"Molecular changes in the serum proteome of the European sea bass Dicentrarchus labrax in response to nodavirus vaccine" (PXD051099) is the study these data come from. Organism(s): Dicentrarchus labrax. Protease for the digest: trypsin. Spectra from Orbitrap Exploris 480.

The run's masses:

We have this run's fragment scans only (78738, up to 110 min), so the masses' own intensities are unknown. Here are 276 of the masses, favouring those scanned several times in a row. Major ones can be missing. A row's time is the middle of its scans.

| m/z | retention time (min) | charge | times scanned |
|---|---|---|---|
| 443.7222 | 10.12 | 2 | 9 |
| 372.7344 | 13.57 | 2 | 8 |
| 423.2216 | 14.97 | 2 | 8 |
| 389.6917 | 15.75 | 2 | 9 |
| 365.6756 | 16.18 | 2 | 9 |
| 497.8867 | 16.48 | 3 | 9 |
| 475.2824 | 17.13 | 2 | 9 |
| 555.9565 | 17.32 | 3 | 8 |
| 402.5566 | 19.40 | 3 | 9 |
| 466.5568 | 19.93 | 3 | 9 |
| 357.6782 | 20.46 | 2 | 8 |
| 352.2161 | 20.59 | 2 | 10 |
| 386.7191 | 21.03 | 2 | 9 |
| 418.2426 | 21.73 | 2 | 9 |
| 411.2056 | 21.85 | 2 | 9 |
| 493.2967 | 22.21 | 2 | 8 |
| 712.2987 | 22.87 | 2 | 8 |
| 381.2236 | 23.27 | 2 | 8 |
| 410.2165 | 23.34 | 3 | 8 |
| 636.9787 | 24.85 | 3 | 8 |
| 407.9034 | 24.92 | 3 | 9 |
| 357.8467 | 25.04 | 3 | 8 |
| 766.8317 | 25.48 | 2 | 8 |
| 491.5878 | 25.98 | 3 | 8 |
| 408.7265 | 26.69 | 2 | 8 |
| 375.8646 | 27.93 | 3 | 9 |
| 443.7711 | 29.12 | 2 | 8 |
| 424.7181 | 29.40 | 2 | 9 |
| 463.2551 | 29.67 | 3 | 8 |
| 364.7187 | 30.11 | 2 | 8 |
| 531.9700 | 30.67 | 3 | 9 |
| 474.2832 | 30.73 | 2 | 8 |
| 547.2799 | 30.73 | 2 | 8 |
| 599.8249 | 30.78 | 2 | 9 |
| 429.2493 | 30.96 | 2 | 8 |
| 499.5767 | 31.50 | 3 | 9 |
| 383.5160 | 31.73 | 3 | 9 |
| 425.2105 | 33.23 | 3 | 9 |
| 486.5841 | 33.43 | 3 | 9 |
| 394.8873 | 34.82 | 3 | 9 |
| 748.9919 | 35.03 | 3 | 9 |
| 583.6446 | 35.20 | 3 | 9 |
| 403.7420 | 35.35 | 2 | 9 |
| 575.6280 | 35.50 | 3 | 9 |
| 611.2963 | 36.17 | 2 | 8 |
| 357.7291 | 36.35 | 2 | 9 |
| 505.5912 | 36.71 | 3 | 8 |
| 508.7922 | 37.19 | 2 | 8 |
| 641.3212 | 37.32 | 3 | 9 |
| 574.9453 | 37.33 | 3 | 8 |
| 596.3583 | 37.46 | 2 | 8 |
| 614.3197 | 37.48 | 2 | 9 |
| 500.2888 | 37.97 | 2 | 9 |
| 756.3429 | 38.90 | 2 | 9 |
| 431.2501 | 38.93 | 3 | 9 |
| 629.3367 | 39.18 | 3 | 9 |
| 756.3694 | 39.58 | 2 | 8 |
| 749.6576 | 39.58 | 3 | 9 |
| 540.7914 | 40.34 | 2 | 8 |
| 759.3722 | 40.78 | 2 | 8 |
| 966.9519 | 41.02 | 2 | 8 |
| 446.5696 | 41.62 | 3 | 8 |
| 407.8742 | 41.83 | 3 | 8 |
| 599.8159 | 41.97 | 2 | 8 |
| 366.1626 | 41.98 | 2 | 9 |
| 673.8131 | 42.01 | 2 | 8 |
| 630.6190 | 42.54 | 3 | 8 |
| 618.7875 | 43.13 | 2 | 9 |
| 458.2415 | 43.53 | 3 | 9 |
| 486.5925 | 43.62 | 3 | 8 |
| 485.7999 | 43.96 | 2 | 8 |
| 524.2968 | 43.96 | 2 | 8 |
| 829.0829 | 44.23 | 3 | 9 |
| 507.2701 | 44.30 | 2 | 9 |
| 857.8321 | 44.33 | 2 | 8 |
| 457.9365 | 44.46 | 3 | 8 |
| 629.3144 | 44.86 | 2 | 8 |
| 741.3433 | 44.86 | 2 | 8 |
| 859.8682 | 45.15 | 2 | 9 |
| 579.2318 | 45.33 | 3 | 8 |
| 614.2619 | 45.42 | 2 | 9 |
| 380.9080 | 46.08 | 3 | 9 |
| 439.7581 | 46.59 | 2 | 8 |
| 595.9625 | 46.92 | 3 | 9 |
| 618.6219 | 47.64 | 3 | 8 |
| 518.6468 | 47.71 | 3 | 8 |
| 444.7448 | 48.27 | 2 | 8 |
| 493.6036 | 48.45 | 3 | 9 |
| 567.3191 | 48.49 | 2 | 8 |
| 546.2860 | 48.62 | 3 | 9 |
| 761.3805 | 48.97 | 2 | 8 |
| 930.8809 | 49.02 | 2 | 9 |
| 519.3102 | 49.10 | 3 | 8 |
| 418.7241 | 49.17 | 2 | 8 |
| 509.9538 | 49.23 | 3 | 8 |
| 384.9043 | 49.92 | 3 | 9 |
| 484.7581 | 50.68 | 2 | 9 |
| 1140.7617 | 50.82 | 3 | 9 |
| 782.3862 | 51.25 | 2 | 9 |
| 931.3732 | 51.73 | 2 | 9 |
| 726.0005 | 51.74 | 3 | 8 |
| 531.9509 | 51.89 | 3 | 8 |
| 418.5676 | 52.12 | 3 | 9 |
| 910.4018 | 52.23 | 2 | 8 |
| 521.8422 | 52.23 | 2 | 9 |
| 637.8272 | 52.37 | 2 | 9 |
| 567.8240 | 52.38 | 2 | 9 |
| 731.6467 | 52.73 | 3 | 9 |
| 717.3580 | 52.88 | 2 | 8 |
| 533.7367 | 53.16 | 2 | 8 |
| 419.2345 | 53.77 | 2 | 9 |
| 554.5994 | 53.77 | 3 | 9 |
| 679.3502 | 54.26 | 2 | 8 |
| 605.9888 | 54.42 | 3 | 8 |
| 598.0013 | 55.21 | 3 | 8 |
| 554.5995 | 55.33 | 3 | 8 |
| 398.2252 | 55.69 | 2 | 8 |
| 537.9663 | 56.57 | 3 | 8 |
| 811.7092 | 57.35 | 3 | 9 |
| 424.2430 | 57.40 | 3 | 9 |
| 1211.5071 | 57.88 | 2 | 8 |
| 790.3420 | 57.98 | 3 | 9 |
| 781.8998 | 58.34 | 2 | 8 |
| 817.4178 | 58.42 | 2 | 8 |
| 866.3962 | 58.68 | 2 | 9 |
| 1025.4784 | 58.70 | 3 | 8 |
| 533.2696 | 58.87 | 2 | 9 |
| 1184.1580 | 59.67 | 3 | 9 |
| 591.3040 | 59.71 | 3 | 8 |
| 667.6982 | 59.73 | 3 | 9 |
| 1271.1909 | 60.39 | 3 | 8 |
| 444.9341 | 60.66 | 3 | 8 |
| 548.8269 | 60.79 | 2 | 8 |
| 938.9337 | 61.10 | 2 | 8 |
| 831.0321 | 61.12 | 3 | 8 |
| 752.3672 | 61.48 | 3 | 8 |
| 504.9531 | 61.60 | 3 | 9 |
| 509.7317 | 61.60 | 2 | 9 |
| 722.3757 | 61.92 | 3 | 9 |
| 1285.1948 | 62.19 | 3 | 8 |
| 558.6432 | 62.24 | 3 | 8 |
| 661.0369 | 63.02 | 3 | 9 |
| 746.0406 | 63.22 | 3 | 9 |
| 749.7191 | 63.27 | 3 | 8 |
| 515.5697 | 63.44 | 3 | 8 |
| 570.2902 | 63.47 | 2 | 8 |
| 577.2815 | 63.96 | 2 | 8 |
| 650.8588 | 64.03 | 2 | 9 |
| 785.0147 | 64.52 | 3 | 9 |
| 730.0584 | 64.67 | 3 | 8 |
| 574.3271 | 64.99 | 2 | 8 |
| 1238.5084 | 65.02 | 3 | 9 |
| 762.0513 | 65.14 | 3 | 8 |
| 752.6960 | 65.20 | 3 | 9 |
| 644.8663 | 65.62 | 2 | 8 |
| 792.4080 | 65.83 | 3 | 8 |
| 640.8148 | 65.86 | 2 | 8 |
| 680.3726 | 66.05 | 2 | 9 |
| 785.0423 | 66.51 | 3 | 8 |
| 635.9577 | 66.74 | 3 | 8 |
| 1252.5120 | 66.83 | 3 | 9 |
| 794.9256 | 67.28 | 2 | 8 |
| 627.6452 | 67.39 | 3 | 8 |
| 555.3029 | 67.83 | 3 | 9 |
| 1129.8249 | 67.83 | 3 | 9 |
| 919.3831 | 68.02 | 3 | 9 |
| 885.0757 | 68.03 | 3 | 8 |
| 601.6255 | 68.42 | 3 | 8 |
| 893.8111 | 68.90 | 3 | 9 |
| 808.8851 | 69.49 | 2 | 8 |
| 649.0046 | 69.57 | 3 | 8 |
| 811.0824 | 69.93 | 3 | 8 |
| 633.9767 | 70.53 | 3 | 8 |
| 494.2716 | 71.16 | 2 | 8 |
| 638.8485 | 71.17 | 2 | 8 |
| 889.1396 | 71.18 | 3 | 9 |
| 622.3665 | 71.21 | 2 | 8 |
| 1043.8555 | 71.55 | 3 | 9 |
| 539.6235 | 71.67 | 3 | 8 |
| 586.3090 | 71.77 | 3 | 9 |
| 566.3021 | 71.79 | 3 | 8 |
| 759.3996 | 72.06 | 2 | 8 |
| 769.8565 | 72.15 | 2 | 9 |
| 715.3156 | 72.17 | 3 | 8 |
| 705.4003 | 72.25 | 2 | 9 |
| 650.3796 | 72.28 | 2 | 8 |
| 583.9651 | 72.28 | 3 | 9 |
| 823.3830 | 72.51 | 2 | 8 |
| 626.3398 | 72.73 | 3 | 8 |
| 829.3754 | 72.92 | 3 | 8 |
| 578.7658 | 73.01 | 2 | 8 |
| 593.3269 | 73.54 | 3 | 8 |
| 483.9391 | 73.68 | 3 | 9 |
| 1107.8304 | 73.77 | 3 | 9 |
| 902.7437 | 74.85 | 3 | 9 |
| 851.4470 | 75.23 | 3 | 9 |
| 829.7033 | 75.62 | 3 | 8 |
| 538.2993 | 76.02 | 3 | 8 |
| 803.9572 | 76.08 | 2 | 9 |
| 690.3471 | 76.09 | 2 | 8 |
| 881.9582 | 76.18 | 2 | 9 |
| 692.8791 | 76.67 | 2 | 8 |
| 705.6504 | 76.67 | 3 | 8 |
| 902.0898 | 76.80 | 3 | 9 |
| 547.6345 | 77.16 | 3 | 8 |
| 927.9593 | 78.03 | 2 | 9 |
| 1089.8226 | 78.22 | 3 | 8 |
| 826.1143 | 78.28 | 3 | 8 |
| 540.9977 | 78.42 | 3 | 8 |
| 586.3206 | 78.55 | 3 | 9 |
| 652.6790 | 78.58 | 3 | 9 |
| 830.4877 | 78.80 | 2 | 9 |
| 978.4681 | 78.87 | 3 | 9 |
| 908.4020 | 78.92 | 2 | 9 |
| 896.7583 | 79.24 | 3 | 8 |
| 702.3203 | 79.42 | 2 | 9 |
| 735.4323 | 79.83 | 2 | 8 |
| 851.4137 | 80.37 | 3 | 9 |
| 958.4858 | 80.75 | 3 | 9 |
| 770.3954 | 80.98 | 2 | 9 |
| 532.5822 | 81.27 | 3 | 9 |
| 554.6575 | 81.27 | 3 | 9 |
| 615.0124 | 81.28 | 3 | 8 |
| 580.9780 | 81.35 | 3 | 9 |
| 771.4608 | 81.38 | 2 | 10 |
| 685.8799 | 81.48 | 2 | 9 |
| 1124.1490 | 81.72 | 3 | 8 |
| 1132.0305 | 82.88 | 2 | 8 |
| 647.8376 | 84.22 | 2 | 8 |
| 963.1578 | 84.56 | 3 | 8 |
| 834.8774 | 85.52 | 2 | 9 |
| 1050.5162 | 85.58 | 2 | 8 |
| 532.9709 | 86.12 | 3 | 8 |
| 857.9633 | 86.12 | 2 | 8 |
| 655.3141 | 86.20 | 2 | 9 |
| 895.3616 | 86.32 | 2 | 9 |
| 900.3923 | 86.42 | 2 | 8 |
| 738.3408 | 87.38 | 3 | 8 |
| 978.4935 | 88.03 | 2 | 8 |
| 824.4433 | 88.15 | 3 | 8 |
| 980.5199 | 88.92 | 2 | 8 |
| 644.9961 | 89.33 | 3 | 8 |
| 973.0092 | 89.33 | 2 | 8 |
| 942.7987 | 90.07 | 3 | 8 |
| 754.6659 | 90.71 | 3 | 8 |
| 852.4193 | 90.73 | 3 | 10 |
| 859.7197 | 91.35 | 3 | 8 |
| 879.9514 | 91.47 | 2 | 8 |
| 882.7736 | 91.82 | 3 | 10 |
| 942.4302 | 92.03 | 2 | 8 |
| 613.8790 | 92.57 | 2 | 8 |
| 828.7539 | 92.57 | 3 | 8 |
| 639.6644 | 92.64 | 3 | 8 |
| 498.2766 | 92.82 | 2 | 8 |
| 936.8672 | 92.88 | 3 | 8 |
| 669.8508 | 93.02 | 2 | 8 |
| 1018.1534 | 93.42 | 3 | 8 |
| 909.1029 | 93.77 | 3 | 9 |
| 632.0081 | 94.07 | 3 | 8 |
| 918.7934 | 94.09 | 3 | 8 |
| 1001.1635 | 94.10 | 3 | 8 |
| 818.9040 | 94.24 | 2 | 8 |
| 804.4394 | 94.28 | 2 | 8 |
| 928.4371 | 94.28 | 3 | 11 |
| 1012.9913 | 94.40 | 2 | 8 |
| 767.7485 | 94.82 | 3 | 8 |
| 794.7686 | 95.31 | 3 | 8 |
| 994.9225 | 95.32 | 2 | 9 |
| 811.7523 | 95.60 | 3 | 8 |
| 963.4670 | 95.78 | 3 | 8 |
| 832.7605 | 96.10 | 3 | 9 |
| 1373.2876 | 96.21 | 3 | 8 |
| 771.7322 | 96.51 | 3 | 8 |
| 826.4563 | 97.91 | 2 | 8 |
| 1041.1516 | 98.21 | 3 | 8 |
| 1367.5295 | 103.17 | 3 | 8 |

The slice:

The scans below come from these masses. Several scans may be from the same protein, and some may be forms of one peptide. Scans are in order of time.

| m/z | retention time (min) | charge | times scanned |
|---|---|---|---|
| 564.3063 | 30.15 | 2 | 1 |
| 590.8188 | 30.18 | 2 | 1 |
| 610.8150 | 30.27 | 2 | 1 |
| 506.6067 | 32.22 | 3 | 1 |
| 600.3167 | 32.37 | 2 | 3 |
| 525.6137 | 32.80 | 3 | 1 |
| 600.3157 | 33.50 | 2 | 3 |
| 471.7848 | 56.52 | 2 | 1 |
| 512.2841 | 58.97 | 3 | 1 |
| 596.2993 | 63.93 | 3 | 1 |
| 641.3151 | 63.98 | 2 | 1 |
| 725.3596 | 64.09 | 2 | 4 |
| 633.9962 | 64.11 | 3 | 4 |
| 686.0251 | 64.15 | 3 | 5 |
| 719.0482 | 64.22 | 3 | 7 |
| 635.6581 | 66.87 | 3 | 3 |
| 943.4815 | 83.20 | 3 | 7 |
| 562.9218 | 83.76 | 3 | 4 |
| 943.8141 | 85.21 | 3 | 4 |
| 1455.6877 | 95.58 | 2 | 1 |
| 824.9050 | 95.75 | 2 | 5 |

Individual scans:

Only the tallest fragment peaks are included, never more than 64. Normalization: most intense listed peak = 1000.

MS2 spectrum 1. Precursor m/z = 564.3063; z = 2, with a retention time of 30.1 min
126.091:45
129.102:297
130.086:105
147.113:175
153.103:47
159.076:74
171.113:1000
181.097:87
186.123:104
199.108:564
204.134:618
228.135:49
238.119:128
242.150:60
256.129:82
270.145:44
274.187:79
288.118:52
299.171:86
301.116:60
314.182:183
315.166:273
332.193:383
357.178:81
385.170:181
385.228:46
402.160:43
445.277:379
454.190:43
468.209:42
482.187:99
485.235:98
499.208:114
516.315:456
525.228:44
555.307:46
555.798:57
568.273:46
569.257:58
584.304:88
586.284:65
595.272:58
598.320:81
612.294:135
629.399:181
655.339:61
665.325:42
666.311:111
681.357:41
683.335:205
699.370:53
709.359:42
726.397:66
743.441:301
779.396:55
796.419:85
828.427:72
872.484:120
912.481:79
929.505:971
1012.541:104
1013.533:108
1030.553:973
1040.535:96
ID: PTGENLALQGK
How sure: high, 99%
Other possibilities: none
Source protein: Fucose binding lectin (B5AXH0)
Fragment assignments: 129.10: y(1)-H2O, 130.09: y(1)-NH3, 147.11: y(1), 159.08: TG internal, 171.11: a(2), 181.10: b(2)-H2O, 186.12: y(2)-H2O, 199.11: b(2), 204.13: y(2), 228.14: a(3), 238.12: b(3)-H2O, 242.15: LQ internal, 256.13: b(3), 288.12: TGE internal, 299.17: NLA internal, 301.12: GEN internal, 314.18: y(3)-H2O, 315.17: y(3)-NH3, 332.19: y(3), 357.18: a(4), 385.17: b(4), 402.16: TGEN internal, 445.28: y(4), 482.19: b(5)-NH3, 516.32: y(5), 555.31: precursor-H2O²⁺, 555.80: precursor-NH3²⁺, 584.30: a(6), 595.27: b(6)-NH3, 612.29: b(6), 629.40: y(6), 655.34: a(7), 665.33: b(7)-H2O, 666.31: b(7)-NH3, 683.34: b(7), 743.44: y(7), 779.40: b(8)-NH3, 796.42: b(8), 872.48: y(8), 912.48: y(9)-NH3, 929.51: y(9), 1012.54: y(10)-H2O, 1013.53: y(10)-NH3, 1030.55: y(10)

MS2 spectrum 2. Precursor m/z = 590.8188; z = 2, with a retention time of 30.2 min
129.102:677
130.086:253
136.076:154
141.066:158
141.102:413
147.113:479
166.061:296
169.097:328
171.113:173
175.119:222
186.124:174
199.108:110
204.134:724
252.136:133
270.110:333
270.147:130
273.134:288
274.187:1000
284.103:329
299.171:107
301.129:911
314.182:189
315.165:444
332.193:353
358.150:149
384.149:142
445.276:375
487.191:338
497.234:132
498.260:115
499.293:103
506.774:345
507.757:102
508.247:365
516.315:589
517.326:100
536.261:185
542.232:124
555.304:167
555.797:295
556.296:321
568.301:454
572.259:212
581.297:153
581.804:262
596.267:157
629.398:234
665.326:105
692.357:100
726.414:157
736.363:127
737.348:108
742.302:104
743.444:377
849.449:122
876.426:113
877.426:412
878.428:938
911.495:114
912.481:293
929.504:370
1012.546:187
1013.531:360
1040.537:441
Relative to scan 1, this peptide measures about 53.03 Da heavier. Recurring here: scan 1's y(1), y(2), y(3), y(4), y(5), y(6), y(7) and y(9). Shifted by that mass: scan 1's b(2) to 252.14 (b(3) here), b(6) to 665.33 (b(7) here), b(7) to 736.36 (b(8) here), b(8) to 849.45 (b(9) here).
ID: APT[Dehydrated]GENLALQGK
How sure: medium, 80%
Other possibilities: APTGE[Dehydrated]NLALQGK - very low, 10%
These differ only in where the modification sits.
Source protein: Fucose binding lectin (B5AXH0)
Fragment assignments for the first candidate: 129.10: y(1)-H2O, 130.09: y(1)-NH3, 141.10: a(2), 147.11: y(1), 169.10: b(2), 186.12: y(2)-H2O, 204.13: y(2), 252.14: b(3), 270.11: T[Dehydrated]GE internal, 299.17: NLA internal, 314.18: y(3)-H2O, 315.17: y(3)-NH3, 332.19: y(3), 384.15: T[Dehydrated]GEN internal, 445.28: y(4), 498.26: y(10)-NH3²⁺, 499.29: y(5)-NH3, 506.77: y(10)²⁺, 516.32: y(5), 555.30: y(11)²⁺, 629.40: y(6), 665.33: b(7), 726.41: y(7)-NH3, 736.36: b(8), 743.44: y(7), 849.45: b(9), 911.50: y(9)-H2O, 912.48: y(9)-NH3, 929.50: y(9), 1012.55: y(10)

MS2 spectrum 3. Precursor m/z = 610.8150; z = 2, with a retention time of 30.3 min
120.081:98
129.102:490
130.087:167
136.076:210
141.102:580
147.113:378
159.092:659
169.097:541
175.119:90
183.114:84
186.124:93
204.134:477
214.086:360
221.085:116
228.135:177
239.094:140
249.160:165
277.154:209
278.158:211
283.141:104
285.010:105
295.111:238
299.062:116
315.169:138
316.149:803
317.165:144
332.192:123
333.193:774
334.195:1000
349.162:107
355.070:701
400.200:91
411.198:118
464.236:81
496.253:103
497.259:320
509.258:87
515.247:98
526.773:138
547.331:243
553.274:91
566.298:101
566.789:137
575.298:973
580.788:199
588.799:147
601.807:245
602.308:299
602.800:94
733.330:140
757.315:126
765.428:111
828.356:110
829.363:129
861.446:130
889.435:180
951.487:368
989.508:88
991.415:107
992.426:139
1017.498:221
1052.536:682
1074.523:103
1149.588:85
Against scan 1, this peptide measures about 93.02 Da heavier. Recurring here: that scan's y(1), y(2) and y(3). Moved by the same mass: scan 1's b(8) to 889.44 (b(9) here).
ID: APTGENLALQGK with a sodium ion in place of a proton (+21.982 Da); the site is not settled
How sure: fairly high, 90%
Other possibilities: none
Source protein: Fucose binding lectin (B5AXH0)
Fragment assignments: 129.10: y(1)-H2O, 130.09: y(1)-NH3, 141.10: a(2), 147.11: y(1), 169.10: b(2), 186.12: y(2)-H2O, 204.13: y(2), 315.17: y(3)-NH3, 332.19: y(3), 526.77: y(10)²⁺, 566.30: y(11)-H2O²⁺, 566.79: y(11)-NH3²⁺, 575.30: y(11)²⁺, 601.81: precursor-H2O²⁺, 602.31: precursor-NH3²⁺, 861.45: a(9), 889.44: b(9), 951.49: y(9), 989.51: a(10), 1017.50: b(10), 1052.54: y(10), 1074.52: b(11), 1149.59: y(11)

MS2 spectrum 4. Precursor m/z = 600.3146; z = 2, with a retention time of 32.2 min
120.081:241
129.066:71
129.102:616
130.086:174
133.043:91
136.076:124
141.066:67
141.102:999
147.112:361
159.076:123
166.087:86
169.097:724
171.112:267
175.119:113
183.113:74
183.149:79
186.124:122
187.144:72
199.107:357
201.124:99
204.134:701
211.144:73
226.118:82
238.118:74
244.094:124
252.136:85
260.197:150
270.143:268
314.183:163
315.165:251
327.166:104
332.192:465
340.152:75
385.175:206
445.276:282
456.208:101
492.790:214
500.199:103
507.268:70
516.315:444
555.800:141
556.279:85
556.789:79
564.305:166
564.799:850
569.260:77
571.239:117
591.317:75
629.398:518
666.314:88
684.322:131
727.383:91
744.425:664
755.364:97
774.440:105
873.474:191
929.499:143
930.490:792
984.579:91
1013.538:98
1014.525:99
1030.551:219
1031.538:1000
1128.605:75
Compared with scan 3, this peptide measures about 21.00 Da lighter. The peaks in common include scan 3's b(2), y(1), y(2) and y(3). Moved by the same mass, divided by the ion's charge: scan 3's y(9) to 930.49, y(10) to 1031.54, y(11) to 1128.61, y(11)²⁺ to 564.80.
ID: APTGEN[Deamidated]LALQGK
How sure: high, 99%
Other possibilities: none
Source protein: Fucose binding lectin (B5AXH0)
Fragment assignments: 129.10: y(1)-H2O, 130.09: y(1)-NH3, 141.07: TG-H2O internal, 141.10: a(2), 147.11: y(1), 159.08: TG internal, 169.10: b(2), 171.11: PT-CO internal, 186.12: y(2)-H2O, 199.11: PT internal, 204.13: y(2), 252.14: b(3)-H2O, 270.14: b(3), 314.18: y(3)-H2O, 315.17: y(3)-NH3, 327.17: b(4), 332.19: y(3), 385.18: PTGE internal, 445.28: y(4), 456.21: b(5), 500.20: PTGEN[Deamidated] internal, 507.27: y(10)-H2O²⁺, 516.32: y(5), 555.80: y(11)-H2O²⁺, 556.28: y(11)-NH3²⁺, 564.80: y(11)²⁺, 571.24: b(6), 591.32: precursor-H2O²⁺, 629.40: y(6), 666.31: b(7)-H2O, 684.32: b(7), 744.43: y(7), 755.36: b(8), 873.47: y(8), 930.49: y(9), 1013.54: y(10)-H2O, 1014.53: y(10)-NH3, 1031.54: y(10), 1128.61: y(11)

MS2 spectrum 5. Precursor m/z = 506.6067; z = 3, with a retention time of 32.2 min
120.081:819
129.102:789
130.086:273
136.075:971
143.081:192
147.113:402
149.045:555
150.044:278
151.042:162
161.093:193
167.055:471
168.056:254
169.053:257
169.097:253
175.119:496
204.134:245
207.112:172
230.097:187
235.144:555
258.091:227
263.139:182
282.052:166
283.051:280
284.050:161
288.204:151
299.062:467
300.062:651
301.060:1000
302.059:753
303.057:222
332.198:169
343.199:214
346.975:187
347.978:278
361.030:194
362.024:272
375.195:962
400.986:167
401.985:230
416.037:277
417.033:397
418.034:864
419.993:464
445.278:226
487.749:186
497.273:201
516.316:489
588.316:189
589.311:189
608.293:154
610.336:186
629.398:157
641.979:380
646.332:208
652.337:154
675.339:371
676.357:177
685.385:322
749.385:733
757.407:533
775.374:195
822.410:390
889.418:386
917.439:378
Relative to scan 1, the neutral mass is about 390.20 Da heavier. The peaks in common include scan 1's y(1), y(2), y(4), y(5) and y(6). Shifted by that mass: that scan's b(2) to 589.31 (b(5) here), b(3) to 646.33 (b(6) here), b(4) to 775.37 (b(7) here).
ID: YRAPTGENLALQGK
How sure: high, 99%
Other possibilities: none
Source protein: Fucose binding lectin (B5AXH0)
Fragment assignments: 129.10: y(1)-H2O, 130.09: y(1)-NH3, 136.08: immonium Y, 147.11: y(1), 204.13: y(2), 445.28: y(4), 516.32: y(5), 589.31: b(5), 629.40: y(6), 646.33: b(6), 775.37: b(7), 889.42: b(8)

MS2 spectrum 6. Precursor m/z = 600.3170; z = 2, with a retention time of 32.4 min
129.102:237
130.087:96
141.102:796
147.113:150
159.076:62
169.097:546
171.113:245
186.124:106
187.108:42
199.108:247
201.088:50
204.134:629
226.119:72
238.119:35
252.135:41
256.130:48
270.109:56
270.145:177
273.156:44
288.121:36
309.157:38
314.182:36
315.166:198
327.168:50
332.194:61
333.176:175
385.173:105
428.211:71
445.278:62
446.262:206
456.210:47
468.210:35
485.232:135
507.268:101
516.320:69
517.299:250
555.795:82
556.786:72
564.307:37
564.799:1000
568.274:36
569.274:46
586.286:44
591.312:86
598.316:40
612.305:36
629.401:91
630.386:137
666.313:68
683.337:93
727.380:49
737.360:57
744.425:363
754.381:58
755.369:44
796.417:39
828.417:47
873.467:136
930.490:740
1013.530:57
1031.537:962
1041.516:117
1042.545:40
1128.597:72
The same precursor as scan 4 and at about the same time. A modification may sit on another residue here, which would move the fragments between the two sites. Recurring here: that scan's y(1), y(2), y(7), y(8), y(9), y(10), y(11) and y(11)²⁺.
ID: APTGENLALQ[Deamidated]GK
How sure: fairly high, 90%
Other possibilities: none
Source protein: Fucose binding lectin (B5AXH0)
Fragment assignments: 129.10: y(1)-H2O, 130.09: y(1)-NH3, 141.10: a(2), 147.11: y(1), 159.08: TG internal, 169.10: b(2), 171.11: PT-CO internal, 186.12: y(2)-H2O, 187.11: y(2)-NH3, 199.11: PT internal, 204.13: y(2), 238.12: PTG-H2O internal, 252.14: b(3)-H2O, 256.13: PTG internal, 270.11: TGE-H2O internal, 270.15: b(3), 288.12: TGE internal, 309.16: b(4)-H2O, 315.17: y(3)-H2O, 327.17: b(4), 333.18: y(3), 385.17: PTGE internal, 428.21: a(5), 446.26: y(4), 456.21: b(5), 507.27: y(10)-H2O²⁺, 517.30: y(5), 555.80: y(11)-H2O²⁺, 564.80: y(11)²⁺, 591.31: precursor-H2O²⁺, 630.39: y(6), 666.31: b(7)-NH3, 683.34: b(7), 744.43: y(7), 754.38: b(8), 873.47: y(8), 930.49: y(9), 1013.53: y(10)-H2O, 1031.54: y(10), 1128.60: y(11)

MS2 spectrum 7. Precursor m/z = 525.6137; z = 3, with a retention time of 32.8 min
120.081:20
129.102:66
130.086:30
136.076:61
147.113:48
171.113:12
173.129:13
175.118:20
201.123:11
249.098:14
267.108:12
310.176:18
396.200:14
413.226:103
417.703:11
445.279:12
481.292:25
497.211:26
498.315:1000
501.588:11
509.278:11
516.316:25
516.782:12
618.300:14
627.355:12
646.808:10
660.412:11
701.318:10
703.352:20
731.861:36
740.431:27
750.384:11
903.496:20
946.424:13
Relative to scan 5, this peptide measures about 57.02 Da heavier. Shared peaks include that scan's y(1), y(4) and y(5). Shifted by that mass: that scan's b(6) to 703.35 (b(7) here).
ID: GYRAPTGENLALQGK
How sure: fairly high, 90%
Other possibilities: none
Source protein: Fucose binding lectin (B5AXH0)
Fragment assignments: 129.10: y(1)-H2O, 130.09: y(1)-NH3, 136.08: immonium Y, 147.11: y(1), 445.28: y(4), 516.32: y(5), 703.35: b(7)

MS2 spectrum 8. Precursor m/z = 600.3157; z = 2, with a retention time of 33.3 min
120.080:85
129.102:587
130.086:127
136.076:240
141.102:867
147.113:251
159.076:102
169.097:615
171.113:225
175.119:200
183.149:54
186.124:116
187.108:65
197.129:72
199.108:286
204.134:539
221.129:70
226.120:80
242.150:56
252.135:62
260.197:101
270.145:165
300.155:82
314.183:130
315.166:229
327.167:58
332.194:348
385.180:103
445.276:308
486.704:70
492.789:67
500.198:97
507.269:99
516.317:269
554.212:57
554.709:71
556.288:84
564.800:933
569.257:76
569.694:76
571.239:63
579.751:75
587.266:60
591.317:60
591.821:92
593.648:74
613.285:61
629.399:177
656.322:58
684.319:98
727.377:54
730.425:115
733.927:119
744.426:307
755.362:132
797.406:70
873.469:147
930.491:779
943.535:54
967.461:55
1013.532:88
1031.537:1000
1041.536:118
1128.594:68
The same precursor as scan 4. The peaks in common include scan 4's y(5), y(6), y(7), y(8), y(9), y(10), y(11) and y(11)²⁺.
ID: APTGEN[Deamidated]LALQGK
How sure: high, 99%
Other possibilities: none
Source protein: Fucose binding lectin (B5AXH0)
Fragment assignments: 129.10: y(1)-H2O, 130.09: y(1)-NH3, 141.10: a(2), 147.11: y(1), 159.08: TG internal, 169.10: b(2), 171.11: PT-CO internal, 186.12: y(2)-H2O, 187.11: y(2)-NH3, 199.11: PT internal, 204.13: y(2), 242.15: a(3), 252.14: b(3)-H2O, 270.15: b(3), 300.16: N[Deamidated]LA internal, 314.18: y(3)-H2O, 315.17: y(3)-NH3, 327.17: b(4), 332.19: y(3), 445.28: y(4), 500.20: PTGEN[Deamidated] internal, 507.27: y(10)-H2O²⁺, 516.32: y(5), 554.21: b(6)-NH3, 556.29: y(11)-NH3²⁺, 564.80: y(11)²⁺, 571.24: b(6), 591.32: precursor-H2O²⁺, 613.29: PTGEN[Deamidated]L internal, 629.40: y(6), 656.32: a(7), 684.32: b(7), 744.43: y(7), 755.36: b(8), 873.47: y(8), 930.49: y(9), 1013.53: y(10)-H2O, 1031.54: y(10), 1128.59: y(11)

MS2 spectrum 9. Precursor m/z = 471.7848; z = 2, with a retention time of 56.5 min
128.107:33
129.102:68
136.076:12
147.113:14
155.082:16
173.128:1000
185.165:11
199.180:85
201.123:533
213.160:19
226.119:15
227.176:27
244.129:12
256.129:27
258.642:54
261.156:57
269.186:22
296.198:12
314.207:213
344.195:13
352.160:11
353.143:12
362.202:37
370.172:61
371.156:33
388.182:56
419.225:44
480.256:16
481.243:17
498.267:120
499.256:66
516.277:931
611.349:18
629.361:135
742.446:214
ID: TVLIPGTNK
How sure: high, 99%
Other possibilities: none
Source protein: Fucose binding lectin (B5AXH0)
Fragment assignments: 129.10: y(1)-H2O, 147.11: y(1), 155.08: PG internal, 173.13: a(2), 185.17: VL-CO internal, 199.18: LI-CO internal, 201.12: b(2), 213.16: VL internal, 227.18: LI internal, 244.13: y(2)-NH3, 256.13: PGT internal, 258.64: y(5)²⁺, 261.16: y(2), 296.20: b(3)-H2O, 314.21: b(3), 344.20: y(3)-H2O, 362.20: y(3), 370.17: PGTN internal, 419.23: y(4), 498.27: y(5)-H2O, 499.26: y(5)-NH3, 516.28: y(5), 611.35: y(6)-H2O, 629.36: y(6), 742.45: y(7)

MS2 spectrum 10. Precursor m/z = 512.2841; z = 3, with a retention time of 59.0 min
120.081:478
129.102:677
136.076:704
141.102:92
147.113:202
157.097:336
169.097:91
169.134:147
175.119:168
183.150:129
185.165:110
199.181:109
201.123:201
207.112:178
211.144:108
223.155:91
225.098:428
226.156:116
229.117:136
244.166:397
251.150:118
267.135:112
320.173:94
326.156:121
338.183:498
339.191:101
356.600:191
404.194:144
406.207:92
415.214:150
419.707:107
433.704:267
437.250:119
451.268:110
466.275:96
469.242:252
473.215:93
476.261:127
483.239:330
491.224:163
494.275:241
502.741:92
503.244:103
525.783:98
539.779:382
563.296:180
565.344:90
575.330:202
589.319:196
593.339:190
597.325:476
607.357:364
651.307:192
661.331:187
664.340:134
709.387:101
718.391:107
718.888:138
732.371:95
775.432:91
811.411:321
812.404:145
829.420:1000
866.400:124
ID: VGVISHIPAGISHTF
How sure: high, 99%
Other possibilities: none
Source protein: Fucose binding lectin (B5AXH0)
Fragment assignments: 120.08: immonium F, 129.10: a(2), 157.10: b(2), 267.14: y(2), 320.17: ISH-H2O internal, 338.18: ISH internal, 404.19: y(3), 406.21: y(8)-H2O²⁺, 415.21: y(8)²⁺, 437.25: VISH internal, 451.27: ISHI internal, 466.28: b(10)²⁺, 473.22: y(4)-H2O, 491.22: y(4), 563.30: PAGISH internal, 565.34: a(6), 575.33: b(6)-H2O, 593.34: b(6), 661.33: y(6), 709.39: y(14)-H2O²⁺, 718.39: y(14)²⁺, 718.89: y(14)²⁺ 13C, 732.37: y(7), 811.41: y(8)-H2O, 829.42: y(8)

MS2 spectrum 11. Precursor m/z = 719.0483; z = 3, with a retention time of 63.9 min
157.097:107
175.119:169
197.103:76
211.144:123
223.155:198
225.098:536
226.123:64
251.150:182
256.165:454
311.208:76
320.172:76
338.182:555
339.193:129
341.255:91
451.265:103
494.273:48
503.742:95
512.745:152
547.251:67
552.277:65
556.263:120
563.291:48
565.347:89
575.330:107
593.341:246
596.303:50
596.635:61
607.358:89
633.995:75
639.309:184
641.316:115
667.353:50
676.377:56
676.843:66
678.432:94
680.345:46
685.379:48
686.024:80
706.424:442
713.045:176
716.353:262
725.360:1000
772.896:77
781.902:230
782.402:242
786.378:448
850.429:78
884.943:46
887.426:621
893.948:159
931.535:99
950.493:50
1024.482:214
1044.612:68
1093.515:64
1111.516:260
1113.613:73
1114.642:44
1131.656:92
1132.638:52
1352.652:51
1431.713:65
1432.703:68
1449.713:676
Compared with scan 10, the neutral mass is about 620.29 Da heavier. Recurring here: scan 10's b(2) and b(6). Moved by the same mass: that scan's y(2) to 887.43 (y(7) here), y(3) to 1024.48 (y(8) here), y(4) to 1111.52 (y(9) here), y(7) to 1352.65 (y(12) here), y(8) to 1449.71 (y(13) here).
ID: VGVISHIPAGISHTFSFTER
How sure: high, 99%
Other possibilities: none
Source protein: Fucose binding lectin (B5AXH0)
Fragment assignments: 157.10: b(2), 175.12: y(1), 197.10: SH-CO internal, 211.14: IP internal, 223.16: HI-CO internal, 225.10: SH internal, 251.15: HI internal, 256.17: b(3), 320.17: ISH-H2O internal, 338.18: ISH internal, 451.27: ISHI internal, 503.74: y(8)-H2O²⁺, 512.75: y(8)²⁺, 547.25: y(9)-H2O²⁺, 552.28: y(4), 556.26: y(9)²⁺, 563.29: PAGISH internal, 565.35: a(6), 575.33: b(6)-H2O, 593.34: b(6), 634.00: y(17)³⁺, 639.31: y(5), 641.32: y(11)²⁺, 676.38: b(14)-H2O²⁺, 678.43: a(7), 685.38: b(14)²⁺, 686.02: y(19)³⁺, 706.42: b(7), 713.05: precursor-H2O³⁺, 716.35: y(13)-H2O²⁺, 725.36: y(13)²⁺, 772.90: y(14)-H2O²⁺, 781.90: y(14)²⁺, 782.40: y(14)²⁺ 13C, 786.38: y(6), 850.43: y(15)²⁺, 884.94: y(16)-H2O²⁺, 887.43: y(7), 893.95: y(16)²⁺, 931.54: b(10), 950.49: y(17)²⁺, 1024.48: y(8), 1044.61: b(11), 1093.52: y(9)-H2O, 1111.52: y(9), 1131.66: b(12), 1352.65: y(12), 1431.71: y(13)-H2O, 1449.71: y(13)

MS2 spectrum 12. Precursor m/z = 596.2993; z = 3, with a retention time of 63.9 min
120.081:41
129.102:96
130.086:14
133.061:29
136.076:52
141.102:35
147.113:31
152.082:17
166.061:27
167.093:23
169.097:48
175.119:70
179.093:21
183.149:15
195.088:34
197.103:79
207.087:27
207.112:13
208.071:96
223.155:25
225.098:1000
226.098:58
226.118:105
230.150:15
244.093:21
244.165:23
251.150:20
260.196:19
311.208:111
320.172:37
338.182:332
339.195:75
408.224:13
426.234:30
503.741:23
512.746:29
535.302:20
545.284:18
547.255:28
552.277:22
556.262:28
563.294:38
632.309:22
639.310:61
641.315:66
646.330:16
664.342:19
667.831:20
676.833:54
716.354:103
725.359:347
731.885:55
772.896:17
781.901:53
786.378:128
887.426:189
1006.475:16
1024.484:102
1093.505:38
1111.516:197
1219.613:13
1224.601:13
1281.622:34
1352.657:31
Compared with scan 11, this peptide measures about 368.25 Da lighter. Recurring here: scan 11's y(8), y(8)²⁺, y(9), y(9)²⁺, y(11)²⁺, y(12), y(13)²⁺ and y(14)²⁺. Shifted by that mass: scan 11's b(6) to 225.10 (b(2) here), b(7) to 338.18 (b(3) here), b(10) to 563.29 (b(6) here).
ID: SHIPAGISHTFSFTER
How sure: high, 99%
Other possibilities: none
Source protein: Fucose binding lectin (B5AXH0)
Fragment assignments: 120.08: immonium F, 141.10: PA-CO internal, 169.10: PA internal, 175.12: y(1), 197.10: a(2), 207.09: b(2)-H2O, 223.16: HI-CO internal, 225.10: b(2), 226.12: PAG internal, 251.15: HI internal, 320.17: b(3)-H2O, 338.18: b(3), 426.23: PAGIS internal, 503.74: y(8)-H2O²⁺, 512.75: y(8)²⁺, 535.30: a(6), 545.28: b(6)-H2O, 547.26: y(9)-H2O²⁺, 552.28: y(4), 556.26: y(9)²⁺, 563.29: b(6), 632.31: y(11)-H2O²⁺, 639.31: y(5), 641.32: y(11)²⁺, 667.83: y(12)-H2O²⁺, 676.83: y(12)²⁺, 716.35: y(13)-H2O²⁺, 725.36: y(13)²⁺, 772.90: y(14)-H2O²⁺, 781.90: y(14)²⁺, 786.38: y(6), 887.43: y(7), 1006.48: y(8)-H2O, 1024.48: y(8), 1093.51: y(9)-H2O, 1111.52: y(9), 1224.60: y(10), 1281.62: y(11), 1352.66: y(12)

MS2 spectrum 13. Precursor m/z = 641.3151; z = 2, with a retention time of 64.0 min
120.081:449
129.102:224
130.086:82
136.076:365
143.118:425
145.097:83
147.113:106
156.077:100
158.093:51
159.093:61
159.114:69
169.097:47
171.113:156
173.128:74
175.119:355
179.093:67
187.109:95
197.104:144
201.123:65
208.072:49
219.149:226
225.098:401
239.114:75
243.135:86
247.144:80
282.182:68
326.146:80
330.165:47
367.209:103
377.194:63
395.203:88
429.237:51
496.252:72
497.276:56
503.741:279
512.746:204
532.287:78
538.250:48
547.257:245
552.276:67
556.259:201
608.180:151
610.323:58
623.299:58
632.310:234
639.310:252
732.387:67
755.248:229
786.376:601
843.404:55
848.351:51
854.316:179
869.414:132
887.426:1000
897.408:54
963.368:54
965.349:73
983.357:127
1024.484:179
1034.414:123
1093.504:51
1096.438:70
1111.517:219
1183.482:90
Compared with scan 12, the neutral mass is about 505.26 Da lighter. Recurring here: that scan's y(4), y(5), y(6), y(7), y(8), y(8)²⁺, y(9) and y(9)²⁺.
ID: GISHTFSFTER
How sure: high, 99%
Other possibilities: none
Source protein: Fucose binding lectin (B5AXH0)
Fragment assignments: 120.08: immonium F, 143.12: a(2), 158.09: y(1)-NH3, 171.11: b(2), 173.13: IS-CO internal, 175.12: y(1), 197.10: SH-CO internal, 201.12: IS internal, 225.10: SH internal, 239.11: HT internal, 326.15: SHT internal, 367.21: a(4), 377.19: b(4)-H2O, 395.20: b(4), 496.25: b(5), 503.74: y(8)-H2O²⁺, 512.75: y(8)²⁺, 547.26: y(9)-H2O²⁺, 552.28: y(4), 556.26: y(9)²⁺, 632.31: precursor-H2O²⁺, 639.31: y(5), 786.38: y(6), 869.41: y(7)-H2O, 887.43: y(7), 1024.48: y(8), 1093.50: y(9)-H2O, 1111.52: y(9)

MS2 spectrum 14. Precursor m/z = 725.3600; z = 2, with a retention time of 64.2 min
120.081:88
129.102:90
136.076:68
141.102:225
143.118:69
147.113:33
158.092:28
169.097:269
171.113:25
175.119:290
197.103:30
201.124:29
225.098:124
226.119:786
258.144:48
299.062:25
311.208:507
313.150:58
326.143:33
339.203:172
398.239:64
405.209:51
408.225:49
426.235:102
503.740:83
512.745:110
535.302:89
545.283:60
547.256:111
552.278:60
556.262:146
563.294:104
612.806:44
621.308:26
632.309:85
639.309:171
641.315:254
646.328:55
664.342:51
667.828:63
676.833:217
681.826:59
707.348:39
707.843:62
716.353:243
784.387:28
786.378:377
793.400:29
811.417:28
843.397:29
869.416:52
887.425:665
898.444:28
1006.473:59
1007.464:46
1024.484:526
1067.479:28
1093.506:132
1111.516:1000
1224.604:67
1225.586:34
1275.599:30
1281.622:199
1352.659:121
Relative to scan 13, this peptide measures about 168.09 Da heavier. The peaks in common include scan 13's y(4), y(5), y(6), y(7), y(8), y(8)²⁺, y(9) and y(9)²⁺. Shifted by that mass: that scan's b(2) to 339.20 (b(4) here), b(4) to 563.29 (b(6) here), b(5) to 664.34 (b(7) here).
ID: PAGISHTFSFTER
How sure: high, 99%
Other possibilities: none
Source protein: Fucose binding lectin (B5AXH0)
Fragment assignments: 120.08: immonium F, 141.10: a(2), 143.12: GI-CO internal, 158.09: y(1)-NH3, 169.10: b(2), 171.11: GI internal, 175.12: y(1), 197.10: SH-CO internal, 201.12: IS internal, 225.10: SH internal, 226.12: b(3), 258.14: GIS internal, 311.21: a(4), 326.14: SHT internal, 339.20: b(4), 398.24: a(5), 405.21: y(3), 408.23: b(5)-H2O, 426.24: b(5), 503.74: y(8)-H2O²⁺, 512.75: y(8)²⁺, 535.30: a(6), 545.28: b(6)-H2O, 547.26: y(9)-H2O²⁺, 552.28: y(4), 556.26: y(9)²⁺, 563.29: b(6), 612.81: y(10)²⁺, 632.31: y(11)-H2O²⁺, 639.31: y(5), 641.32: y(11)²⁺, 646.33: b(7)-H2O, 664.34: b(7), 667.83: y(12)-H2O²⁺, 676.83: y(12)²⁺, 716.35: precursor-H2O²⁺, 786.38: y(6), 793.40: b(8)-H2O, 811.42: b(8), 869.42: y(7)-H2O, 887.43: y(7), 898.44: b(9), 1006.47: y(8)-H2O, 1007.46: y(8)-NH3, 1024.48: y(8), 1093.51: y(9)-H2O, 1111.52: y(9), 1224.60: y(10), 1275.60: b(12), 1281.62: y(11), 1352.66: y(12)

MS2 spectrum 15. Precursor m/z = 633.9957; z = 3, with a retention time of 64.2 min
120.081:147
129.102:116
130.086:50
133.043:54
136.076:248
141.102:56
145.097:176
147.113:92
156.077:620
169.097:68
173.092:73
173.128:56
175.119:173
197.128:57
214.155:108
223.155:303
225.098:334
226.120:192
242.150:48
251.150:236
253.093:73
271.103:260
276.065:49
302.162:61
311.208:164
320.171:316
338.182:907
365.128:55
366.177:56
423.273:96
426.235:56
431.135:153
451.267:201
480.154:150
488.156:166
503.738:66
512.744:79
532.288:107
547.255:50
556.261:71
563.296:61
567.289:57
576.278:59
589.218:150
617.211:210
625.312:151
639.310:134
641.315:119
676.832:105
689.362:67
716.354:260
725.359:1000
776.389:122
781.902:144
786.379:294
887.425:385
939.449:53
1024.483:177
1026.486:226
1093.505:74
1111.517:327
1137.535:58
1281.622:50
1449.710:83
Compared with scan 12, the neutral mass is about 113.09 Da heavier. Recurring here: scan 12's y(8)²⁺, y(9), y(9)²⁺, y(11), y(11)²⁺, y(12)²⁺, y(13)²⁺ and y(14)²⁺. Shifted by that mass: that scan's b(2) to 338.18 (b(3) here), b(3) to 451.27 (b(4) here).
ID: ISHIPAGISHTFSFTER
How sure: high, 99%
Other possibilities: none
Source protein: Fucose binding lectin (B5AXH0)
Fragment assignments: 120.08: immonium F, 141.10: PA-CO internal, 169.10: PA internal, 173.13: a(2), 175.12: y(1), 223.16: HI-CO internal, 225.10: SH internal, 226.12: PAG internal, 242.15: AGI internal, 251.15: HI internal, 320.17: b(3)-H2O, 338.18: b(3), 423.27: a(4), 426.24: PAGIS internal, 451.27: b(4), 503.74: y(8)-H2O²⁺, 512.74: y(8)²⁺, 547.26: y(9)-H2O²⁺, 556.26: y(9)²⁺, 563.30: PAGISH internal, 567.29: y(15)³⁺, 639.31: y(5), 641.32: y(11)²⁺, 676.83: y(12)²⁺, 716.35: y(13)-H2O²⁺, 725.36: y(13)²⁺, 781.90: y(14)²⁺, 786.38: y(6), 887.43: y(7), 1024.48: y(8), 1093.51: y(9)-H2O, 1111.52: y(9), 1281.62: y(11), 1449.71: y(13)

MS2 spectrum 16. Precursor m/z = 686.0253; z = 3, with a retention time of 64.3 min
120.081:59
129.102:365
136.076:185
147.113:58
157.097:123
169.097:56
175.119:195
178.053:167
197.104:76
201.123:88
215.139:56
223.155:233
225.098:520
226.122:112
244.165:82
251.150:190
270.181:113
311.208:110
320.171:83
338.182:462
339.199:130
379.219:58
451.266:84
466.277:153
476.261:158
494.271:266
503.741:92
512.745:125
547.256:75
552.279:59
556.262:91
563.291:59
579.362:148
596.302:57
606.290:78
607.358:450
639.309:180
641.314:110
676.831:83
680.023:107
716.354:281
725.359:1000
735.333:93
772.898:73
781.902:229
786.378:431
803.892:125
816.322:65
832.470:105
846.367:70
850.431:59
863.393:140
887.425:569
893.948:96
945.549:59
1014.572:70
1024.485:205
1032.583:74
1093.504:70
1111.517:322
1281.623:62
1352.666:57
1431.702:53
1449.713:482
Compared with scan 11, this peptide measures about 99.07 Da lighter. Recurring here: that scan's y(9)²⁺, y(11)²⁺, y(12), y(13), y(13)²⁺, y(14)²⁺, y(15)²⁺ and y(16)²⁺. Shifted by that mass: that scan's b(3) to 157.10 (b(2) here), b(6) to 494.27 (b(5) here), b(7) to 607.36 (b(6) here), b(10) to 832.47 (b(9) here), b(11) to 945.55 (b(10) here).
ID: GVISHIPAGISHTFSFTER
How sure: high, 99%
Other possibilities: none
Source protein: Fucose binding lectin (B5AXH0)
Fragment assignments: 120.08: immonium F, 129.10: a(2), 157.10: b(2), 169.10: PA internal, 175.12: y(1), 197.10: SH-CO internal, 201.12: IS internal, 223.16: HI-CO internal, 225.10: SH internal, 251.15: HI internal, 270.18: b(3), 320.17: ISH-H2O internal, 338.18: ISH internal, 339.20: b(4)-H2O, 379.22: b(8)-H2O²⁺, 451.27: ISHI internal, 466.28: a(5), 476.26: b(5)-H2O, 494.27: b(5), 503.74: y(8)-H2O²⁺, 512.75: y(8)²⁺, 547.26: y(9)-H2O²⁺, 552.28: y(4), 556.26: y(9)²⁺, 563.29: PAGISH internal, 579.36: a(6), 596.30: y(16)³⁺, 607.36: b(6), 639.31: y(5), 641.31: y(11)²⁺, 676.83: y(12)²⁺, 680.02: precursor-H2O³⁺, 716.35: y(13)-H2O²⁺, 725.36: y(13)²⁺, 772.90: y(14)-H2O²⁺, 781.90: y(14)²⁺, 786.38: y(6), 832.47: b(9), 850.43: y(15)²⁺, 887.43: y(7), 893.95: y(16)²⁺, 945.55: b(10), 1014.57: b(11)-H2O, 1024.49: y(8), 1032.58: b(11), 1093.50: y(9)-H2O, 1111.52: y(9), 1281.62: y(11), 1352.67: y(12), 1431.70: y(13)-H2O, 1449.71: y(13)

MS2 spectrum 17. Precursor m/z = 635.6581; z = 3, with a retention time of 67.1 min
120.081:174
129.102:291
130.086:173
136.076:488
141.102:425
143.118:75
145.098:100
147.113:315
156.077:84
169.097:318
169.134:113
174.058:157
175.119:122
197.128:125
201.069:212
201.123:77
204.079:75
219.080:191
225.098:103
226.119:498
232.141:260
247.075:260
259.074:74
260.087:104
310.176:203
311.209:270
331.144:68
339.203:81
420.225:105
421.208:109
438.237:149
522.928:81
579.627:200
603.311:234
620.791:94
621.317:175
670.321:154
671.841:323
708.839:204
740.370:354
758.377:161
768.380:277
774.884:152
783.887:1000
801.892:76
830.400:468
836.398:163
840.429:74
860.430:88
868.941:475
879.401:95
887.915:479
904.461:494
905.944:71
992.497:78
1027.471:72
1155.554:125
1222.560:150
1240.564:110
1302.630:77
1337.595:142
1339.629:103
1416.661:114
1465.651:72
Relative to scan 14, the neutral mass is about 455.25 Da heavier. The peaks in common include that scan's b(2), b(3), b(4) and y(1). Moved by the same mass, divided by the ion's charge: that scan's y(8)²⁺ to 740.37 (y(12)²⁺ here), y(9)²⁺ to 783.89 (y(13)²⁺ here), y(10)²⁺ to 840.43 (y(14)²⁺ here), y(11)²⁺ to 868.94 (y(15)²⁺ here), y(12)²⁺ to 904.46 (y(16)²⁺ here).
ID: PAGISHTFSFTERLEGR
How sure: high, 99%
Other possibilities: none
Source protein: Fucose binding lectin (B5AXH0)
Fragment assignments: 120.08: immonium F, 141.10: a(2), 169.10: b(2), 175.12: y(1), 226.12: b(3), 232.14: y(2), 311.21: a(4), 339.20: b(4), 579.63: y(15)³⁺, 603.31: y(16)³⁺, 621.32: y(10)²⁺, 671.84: y(11)²⁺, 740.37: y(12)²⁺, 774.88: y(13)-H2O²⁺, 783.89: y(13)²⁺, 840.43: y(14)²⁺, 860.43: y(15)-NH3²⁺, 868.94: y(15)²⁺, 904.46: y(16)²⁺

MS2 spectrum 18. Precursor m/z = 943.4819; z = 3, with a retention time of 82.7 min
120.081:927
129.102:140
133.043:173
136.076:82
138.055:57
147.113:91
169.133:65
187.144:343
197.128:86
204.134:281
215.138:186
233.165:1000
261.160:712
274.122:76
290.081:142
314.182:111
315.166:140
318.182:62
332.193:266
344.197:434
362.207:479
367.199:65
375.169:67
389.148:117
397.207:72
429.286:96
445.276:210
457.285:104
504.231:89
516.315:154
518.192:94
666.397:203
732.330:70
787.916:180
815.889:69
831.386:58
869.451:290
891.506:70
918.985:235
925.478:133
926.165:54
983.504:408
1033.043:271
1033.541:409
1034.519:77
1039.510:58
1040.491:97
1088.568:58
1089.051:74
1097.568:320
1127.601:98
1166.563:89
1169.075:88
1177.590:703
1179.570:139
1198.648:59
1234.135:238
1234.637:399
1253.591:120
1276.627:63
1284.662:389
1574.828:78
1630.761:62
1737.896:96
Against scan 7, this peptide measures about 1253.60 Da heavier. Shared peaks include that scan's y(1), y(4) and y(5).
ID: FLTLC[Carbamidomethyl]EVEVYGYRAPTGENLALQGK
How sure: high, 99%
Other possibilities: none
Source protein: Fucose binding lectin (B5AXH0)
Fragment assignments: 120.08: immonium F, 129.10: y(1)-H2O, 133.04: immonium C(cam), 136.08: immonium Y, 147.11: y(1), 187.14: LT-CO internal, 197.13: LT-H2O internal, 204.13: y(2), 215.14: LT internal, 233.17: a(2), 261.16: b(2), 274.12: LC[Carbamidomethyl] internal, 290.08: C[Carbamidomethyl]E internal, 314.18: y(3)-H2O, 315.17: y(3)-NH3, 332.19: y(3), 344.20: b(3)-H2O, 362.21: b(3), 375.17: TLC[Carbamidomethyl] internal, 389.15: C[Carbamidomethyl]EV internal, 445.28: y(4), 457.29: b(4)-H2O, 516.32: y(5), 518.19: C[Carbamidomethyl]EVE internal, 787.92: y(15)²⁺, 869.45: y(16)²⁺, 918.99: y(17)²⁺, 983.50: y(18)²⁺, 1033.04: y(19)²⁺, 1033.54: y(19)²⁺ 13C, 1088.57: y(20)-H2O²⁺, 1089.05: y(20)-NH3²⁺, 1097.57: y(20)²⁺, 1127.60: y(11), 1169.08: y(21)-NH3²⁺, 1177.59: y(21)²⁺, 1198.65: y(12), 1574.83: y(15), 1737.90: y(16)

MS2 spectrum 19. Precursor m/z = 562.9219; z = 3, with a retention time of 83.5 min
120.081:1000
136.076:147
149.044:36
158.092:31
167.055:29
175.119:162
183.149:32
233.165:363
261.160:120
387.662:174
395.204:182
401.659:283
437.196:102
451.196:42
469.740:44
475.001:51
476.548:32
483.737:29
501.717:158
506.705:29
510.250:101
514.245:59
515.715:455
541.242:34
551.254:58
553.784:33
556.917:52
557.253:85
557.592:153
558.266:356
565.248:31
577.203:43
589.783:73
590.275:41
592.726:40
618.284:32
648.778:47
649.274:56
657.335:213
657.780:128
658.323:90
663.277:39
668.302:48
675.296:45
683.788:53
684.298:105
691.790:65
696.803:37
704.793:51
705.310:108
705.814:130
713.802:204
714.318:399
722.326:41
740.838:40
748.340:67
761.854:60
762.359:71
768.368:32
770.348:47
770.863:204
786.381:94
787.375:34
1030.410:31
ID: FLTLC[Carbamidomethyl]EVEVYGYR + a calcium ion in place of two protons (+37.947 Da) (site open)
How sure: fairly high, 90%
Other possibilities: none
Source protein: Fucose binding lectin (B5AXH0)
Fragment assignments: 120.08: immonium F, 136.08: immonium Y, 158.09: y(1)-NH3, 175.12: y(1), 233.17: a(2), 261.16: b(2), 395.20: y(3), 541.24: y(4)-NH3, 556.92: precursor-H2O³⁺, 557.25: precursor-NH3³⁺, 557.59: precursor-NH3³⁺ 13C, 558.27: y(4), 657.34: y(5), 663.28: y(10)²⁺, 704.79: y(11)-H2O²⁺, 713.80: y(11)²⁺, 768.37: y(6)-H2O, 770.35: y(12)²⁺, 786.38: y(6), 1030.41: b(8)

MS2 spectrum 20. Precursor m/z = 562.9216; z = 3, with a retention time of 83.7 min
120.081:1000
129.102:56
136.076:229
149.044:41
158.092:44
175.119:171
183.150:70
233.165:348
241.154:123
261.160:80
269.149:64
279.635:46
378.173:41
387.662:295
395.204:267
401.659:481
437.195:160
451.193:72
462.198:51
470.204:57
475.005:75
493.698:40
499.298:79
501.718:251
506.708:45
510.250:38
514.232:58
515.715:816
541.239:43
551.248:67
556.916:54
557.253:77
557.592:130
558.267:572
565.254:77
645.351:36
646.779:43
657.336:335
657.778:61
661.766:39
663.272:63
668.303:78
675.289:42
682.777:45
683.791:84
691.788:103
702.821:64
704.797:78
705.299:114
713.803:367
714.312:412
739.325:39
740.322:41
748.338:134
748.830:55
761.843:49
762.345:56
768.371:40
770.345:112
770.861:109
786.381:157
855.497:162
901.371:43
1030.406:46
The same precursor as scan 19 and at about the same time. The peaks in common include scan 19's y(1), y(3), y(4), y(5), y(6), y(10)²⁺, y(11)²⁺ and y(12)²⁺.
ID: FLTLC[Carbamidomethyl]EVEVYGYR plus a calcium ion in place of two protons (+37.947 Da), site not determined
How sure: fairly high, 90%
Other possibilities: none
Source protein: Fucose binding lectin (B5AXH0)
Fragment assignments: 120.08: immonium F, 136.08: immonium Y, 158.09: y(1)-NH3, 175.12: y(1), 233.17: a(2), 261.16: b(2), 279.64: y(4)²⁺, 378.17: y(3)-NH3, 395.20: y(3), 541.24: y(4)-NH3, 556.92: precursor-H2O³⁺, 557.25: precursor-H2O³⁺ 13C, 557.59: precursor-H2O³⁺ 13C2, 558.27: y(4), 657.34: y(5), 663.27: y(10)²⁺, 704.80: y(11)-H2O²⁺, 705.30: y(11)-H2O²⁺ 13C, 713.80: y(11)²⁺, 768.37: y(6)-H2O, 770.35: y(12)²⁺, 786.38: y(6), 901.37: b(7)

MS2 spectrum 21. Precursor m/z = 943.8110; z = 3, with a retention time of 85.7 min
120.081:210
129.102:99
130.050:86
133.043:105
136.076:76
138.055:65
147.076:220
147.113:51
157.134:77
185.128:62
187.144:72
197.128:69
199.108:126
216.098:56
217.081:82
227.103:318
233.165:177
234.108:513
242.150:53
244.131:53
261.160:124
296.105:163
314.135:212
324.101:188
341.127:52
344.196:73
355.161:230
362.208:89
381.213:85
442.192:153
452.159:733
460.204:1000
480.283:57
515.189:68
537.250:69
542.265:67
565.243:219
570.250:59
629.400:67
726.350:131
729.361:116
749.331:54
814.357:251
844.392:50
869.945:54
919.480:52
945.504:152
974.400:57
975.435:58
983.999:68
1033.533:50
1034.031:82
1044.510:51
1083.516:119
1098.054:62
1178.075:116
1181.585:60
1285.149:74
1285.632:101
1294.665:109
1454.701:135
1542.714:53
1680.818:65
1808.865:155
Compared with scan 18, the neutral mass is about 0.99 Da heavier. The peaks in common include that scan's b(2), b(3) and y(1). Moved by the same mass, divided by the ion's charge: that scan's y(16)²⁺ to 869.95, y(17)²⁺ to 919.48, y(18)²⁺ to 984.00, y(19)²⁺ to 1033.53, y(20)²⁺ to 1098.05.
ID: FLTLC[Carbamidomethyl]EVEVYGYRAPTGEN[Deamidated]LALQGK
How sure: medium, 75%
Other possibilities: none
Source protein: Fucose binding lectin (B5AXH0), if the peptide is right
Fragment assignments: 120.08: immonium F, 129.10: y(1)-H2O, 133.04: immonium C(cam), 136.08: immonium Y, 147.11: y(1), 233.17: a(2), 261.16: b(2), 344.20: b(3)-H2O, 362.21: b(3), 629.40: y(6), 869.95: y(16)²⁺, 919.48: y(17)²⁺, 984.00: y(18)²⁺, 1033.53: y(19)²⁺, 1034.03: y(19)²⁺ 13C, 1098.05: y(20)²⁺, 1178.08: y(21)²⁺, 1285.15: y(23)²⁺

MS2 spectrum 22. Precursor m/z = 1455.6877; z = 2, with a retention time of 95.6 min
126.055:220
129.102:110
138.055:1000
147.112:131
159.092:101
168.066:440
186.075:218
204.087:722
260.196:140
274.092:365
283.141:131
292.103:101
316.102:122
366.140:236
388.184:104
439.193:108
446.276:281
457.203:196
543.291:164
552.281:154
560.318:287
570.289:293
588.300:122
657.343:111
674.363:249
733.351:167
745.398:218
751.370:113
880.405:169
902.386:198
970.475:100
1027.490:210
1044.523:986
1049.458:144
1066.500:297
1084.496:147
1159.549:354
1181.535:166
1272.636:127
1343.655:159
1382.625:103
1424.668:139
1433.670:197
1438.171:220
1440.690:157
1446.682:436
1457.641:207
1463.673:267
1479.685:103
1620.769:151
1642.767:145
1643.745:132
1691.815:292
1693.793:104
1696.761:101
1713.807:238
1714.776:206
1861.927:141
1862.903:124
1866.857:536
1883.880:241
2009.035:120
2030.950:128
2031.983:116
ID: unassigned

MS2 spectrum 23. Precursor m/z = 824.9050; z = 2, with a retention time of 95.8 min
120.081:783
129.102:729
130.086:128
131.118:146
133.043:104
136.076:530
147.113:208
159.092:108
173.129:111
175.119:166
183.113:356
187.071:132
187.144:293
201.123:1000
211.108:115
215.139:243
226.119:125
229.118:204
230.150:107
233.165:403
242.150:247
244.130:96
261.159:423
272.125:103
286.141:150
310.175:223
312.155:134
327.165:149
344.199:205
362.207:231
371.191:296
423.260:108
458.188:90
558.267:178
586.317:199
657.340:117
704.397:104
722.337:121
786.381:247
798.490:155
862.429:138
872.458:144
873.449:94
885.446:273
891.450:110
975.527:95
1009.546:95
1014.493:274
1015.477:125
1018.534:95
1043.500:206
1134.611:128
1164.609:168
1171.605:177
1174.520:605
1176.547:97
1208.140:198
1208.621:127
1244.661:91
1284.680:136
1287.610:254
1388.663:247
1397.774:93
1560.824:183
Against scan 20, this peptide measures about 37.95 Da lighter. Recurring here: scan 20's b(2), y(1), y(4), y(5) and y(6).
ID: FLTLC[Carbamidomethyl]EVEVYGYR
How sure: high, 99%
Other possibilities: none
Source protein: Fucose binding lectin (B5AXH0)
Fragment assignments: 120.08: immonium F, 133.04: immonium C(cam), 136.08: immonium Y, 175.12: y(1), 233.17: a(2), 261.16: b(2), 344.20: b(3)-H2O, 362.21: b(3), 558.27: y(4), 657.34: y(5), 786.38: y(6), 885.45: y(7), 1014.49: y(8), 1174.52: y(9), 1287.61: y(10), 1388.66: y(11)

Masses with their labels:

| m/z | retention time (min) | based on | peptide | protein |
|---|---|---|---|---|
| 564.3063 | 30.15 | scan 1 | PTGENLALQGK | Fucose binding lectin (B5AXH0) |
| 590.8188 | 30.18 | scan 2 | APT[Dehydrated]GENLALQGK (site uncertain) | Fucose binding lectin (B5AXH0) |
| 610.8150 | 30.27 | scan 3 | APTGENLALQGK plus a sodium ion in place of a proton (+21.982 Da), site not determined | Fucose binding lectin (B5AXH0) |
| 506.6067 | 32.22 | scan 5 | YRAPTGENLALQGK | Fucose binding lectin (B5AXH0) |
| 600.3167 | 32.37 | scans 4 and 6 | APTGEN[Deamidated]LALQGK | Fucose binding lectin (B5AXH0) |
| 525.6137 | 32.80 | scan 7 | GYRAPTGENLALQGK | Fucose binding lectin (B5AXH0) |
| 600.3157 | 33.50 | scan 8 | APTGEN[Deamidated]LALQGK | Fucose binding lectin (B5AXH0) |
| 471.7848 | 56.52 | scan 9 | TVLIPGTNK | Fucose binding lectin (B5AXH0) |
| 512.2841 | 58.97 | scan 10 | VGVISHIPAGISHTF | Fucose binding lectin (B5AXH0) |
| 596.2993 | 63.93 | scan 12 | SHIPAGISHTFSFTER | Fucose binding lectin (B5AXH0) |
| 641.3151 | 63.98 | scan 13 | GISHTFSFTER | Fucose binding lectin (B5AXH0) |
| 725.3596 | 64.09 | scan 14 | PAGISHTFSFTER | Fucose binding lectin (B5AXH0) |
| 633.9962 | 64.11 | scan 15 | ISHIPAGISHTFSFTER | Fucose binding lectin (B5AXH0) |
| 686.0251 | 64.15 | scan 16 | GVISHIPAGISHTFSFTER | Fucose binding lectin (B5AXH0) |
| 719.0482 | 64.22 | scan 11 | VGVISHIPAGISHTFSFTER | Fucose binding lectin (B5AXH0) |
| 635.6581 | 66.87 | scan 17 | PAGISHTFSFTERLEGR | Fucose binding lectin (B5AXH0) |
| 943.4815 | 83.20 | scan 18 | FLTLC[Carbamidomethyl]EVEVYGYRAPTGENLALQGK | Fucose binding lectin (B5AXH0) |
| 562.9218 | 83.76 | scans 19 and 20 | FLTLC[Carbamidomethyl]EVEVYGYR with a calcium ion in place of two protons (+37.947 Da) (unlocalised) | Fucose binding lectin (B5AXH0) |
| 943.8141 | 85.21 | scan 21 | FLTLC[Carbamidomethyl]EVEVYGYRAPTGEN[Deamidated]LALQGK (uncertain) | Fucose binding lectin (B5AXH0), if the peptide is right |
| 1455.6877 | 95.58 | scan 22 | unlabelled | - |
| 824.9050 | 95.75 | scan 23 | FLTLC[Carbamidomethyl]EVEVYGYR | Fucose binding lectin (B5AXH0) |

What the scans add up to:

- Scans 1, 2, 3, 4, 5, 6, 7, 8, 9, 10, 11, 12, 13, 14, 15, 16, 17, 18, 19, 20 and 23: 15 peptides of Fucose binding lectin (B5AXH0). These scans cover residues 118-141 and 144-177 of its 311 residues. Scan 21 may belong here too.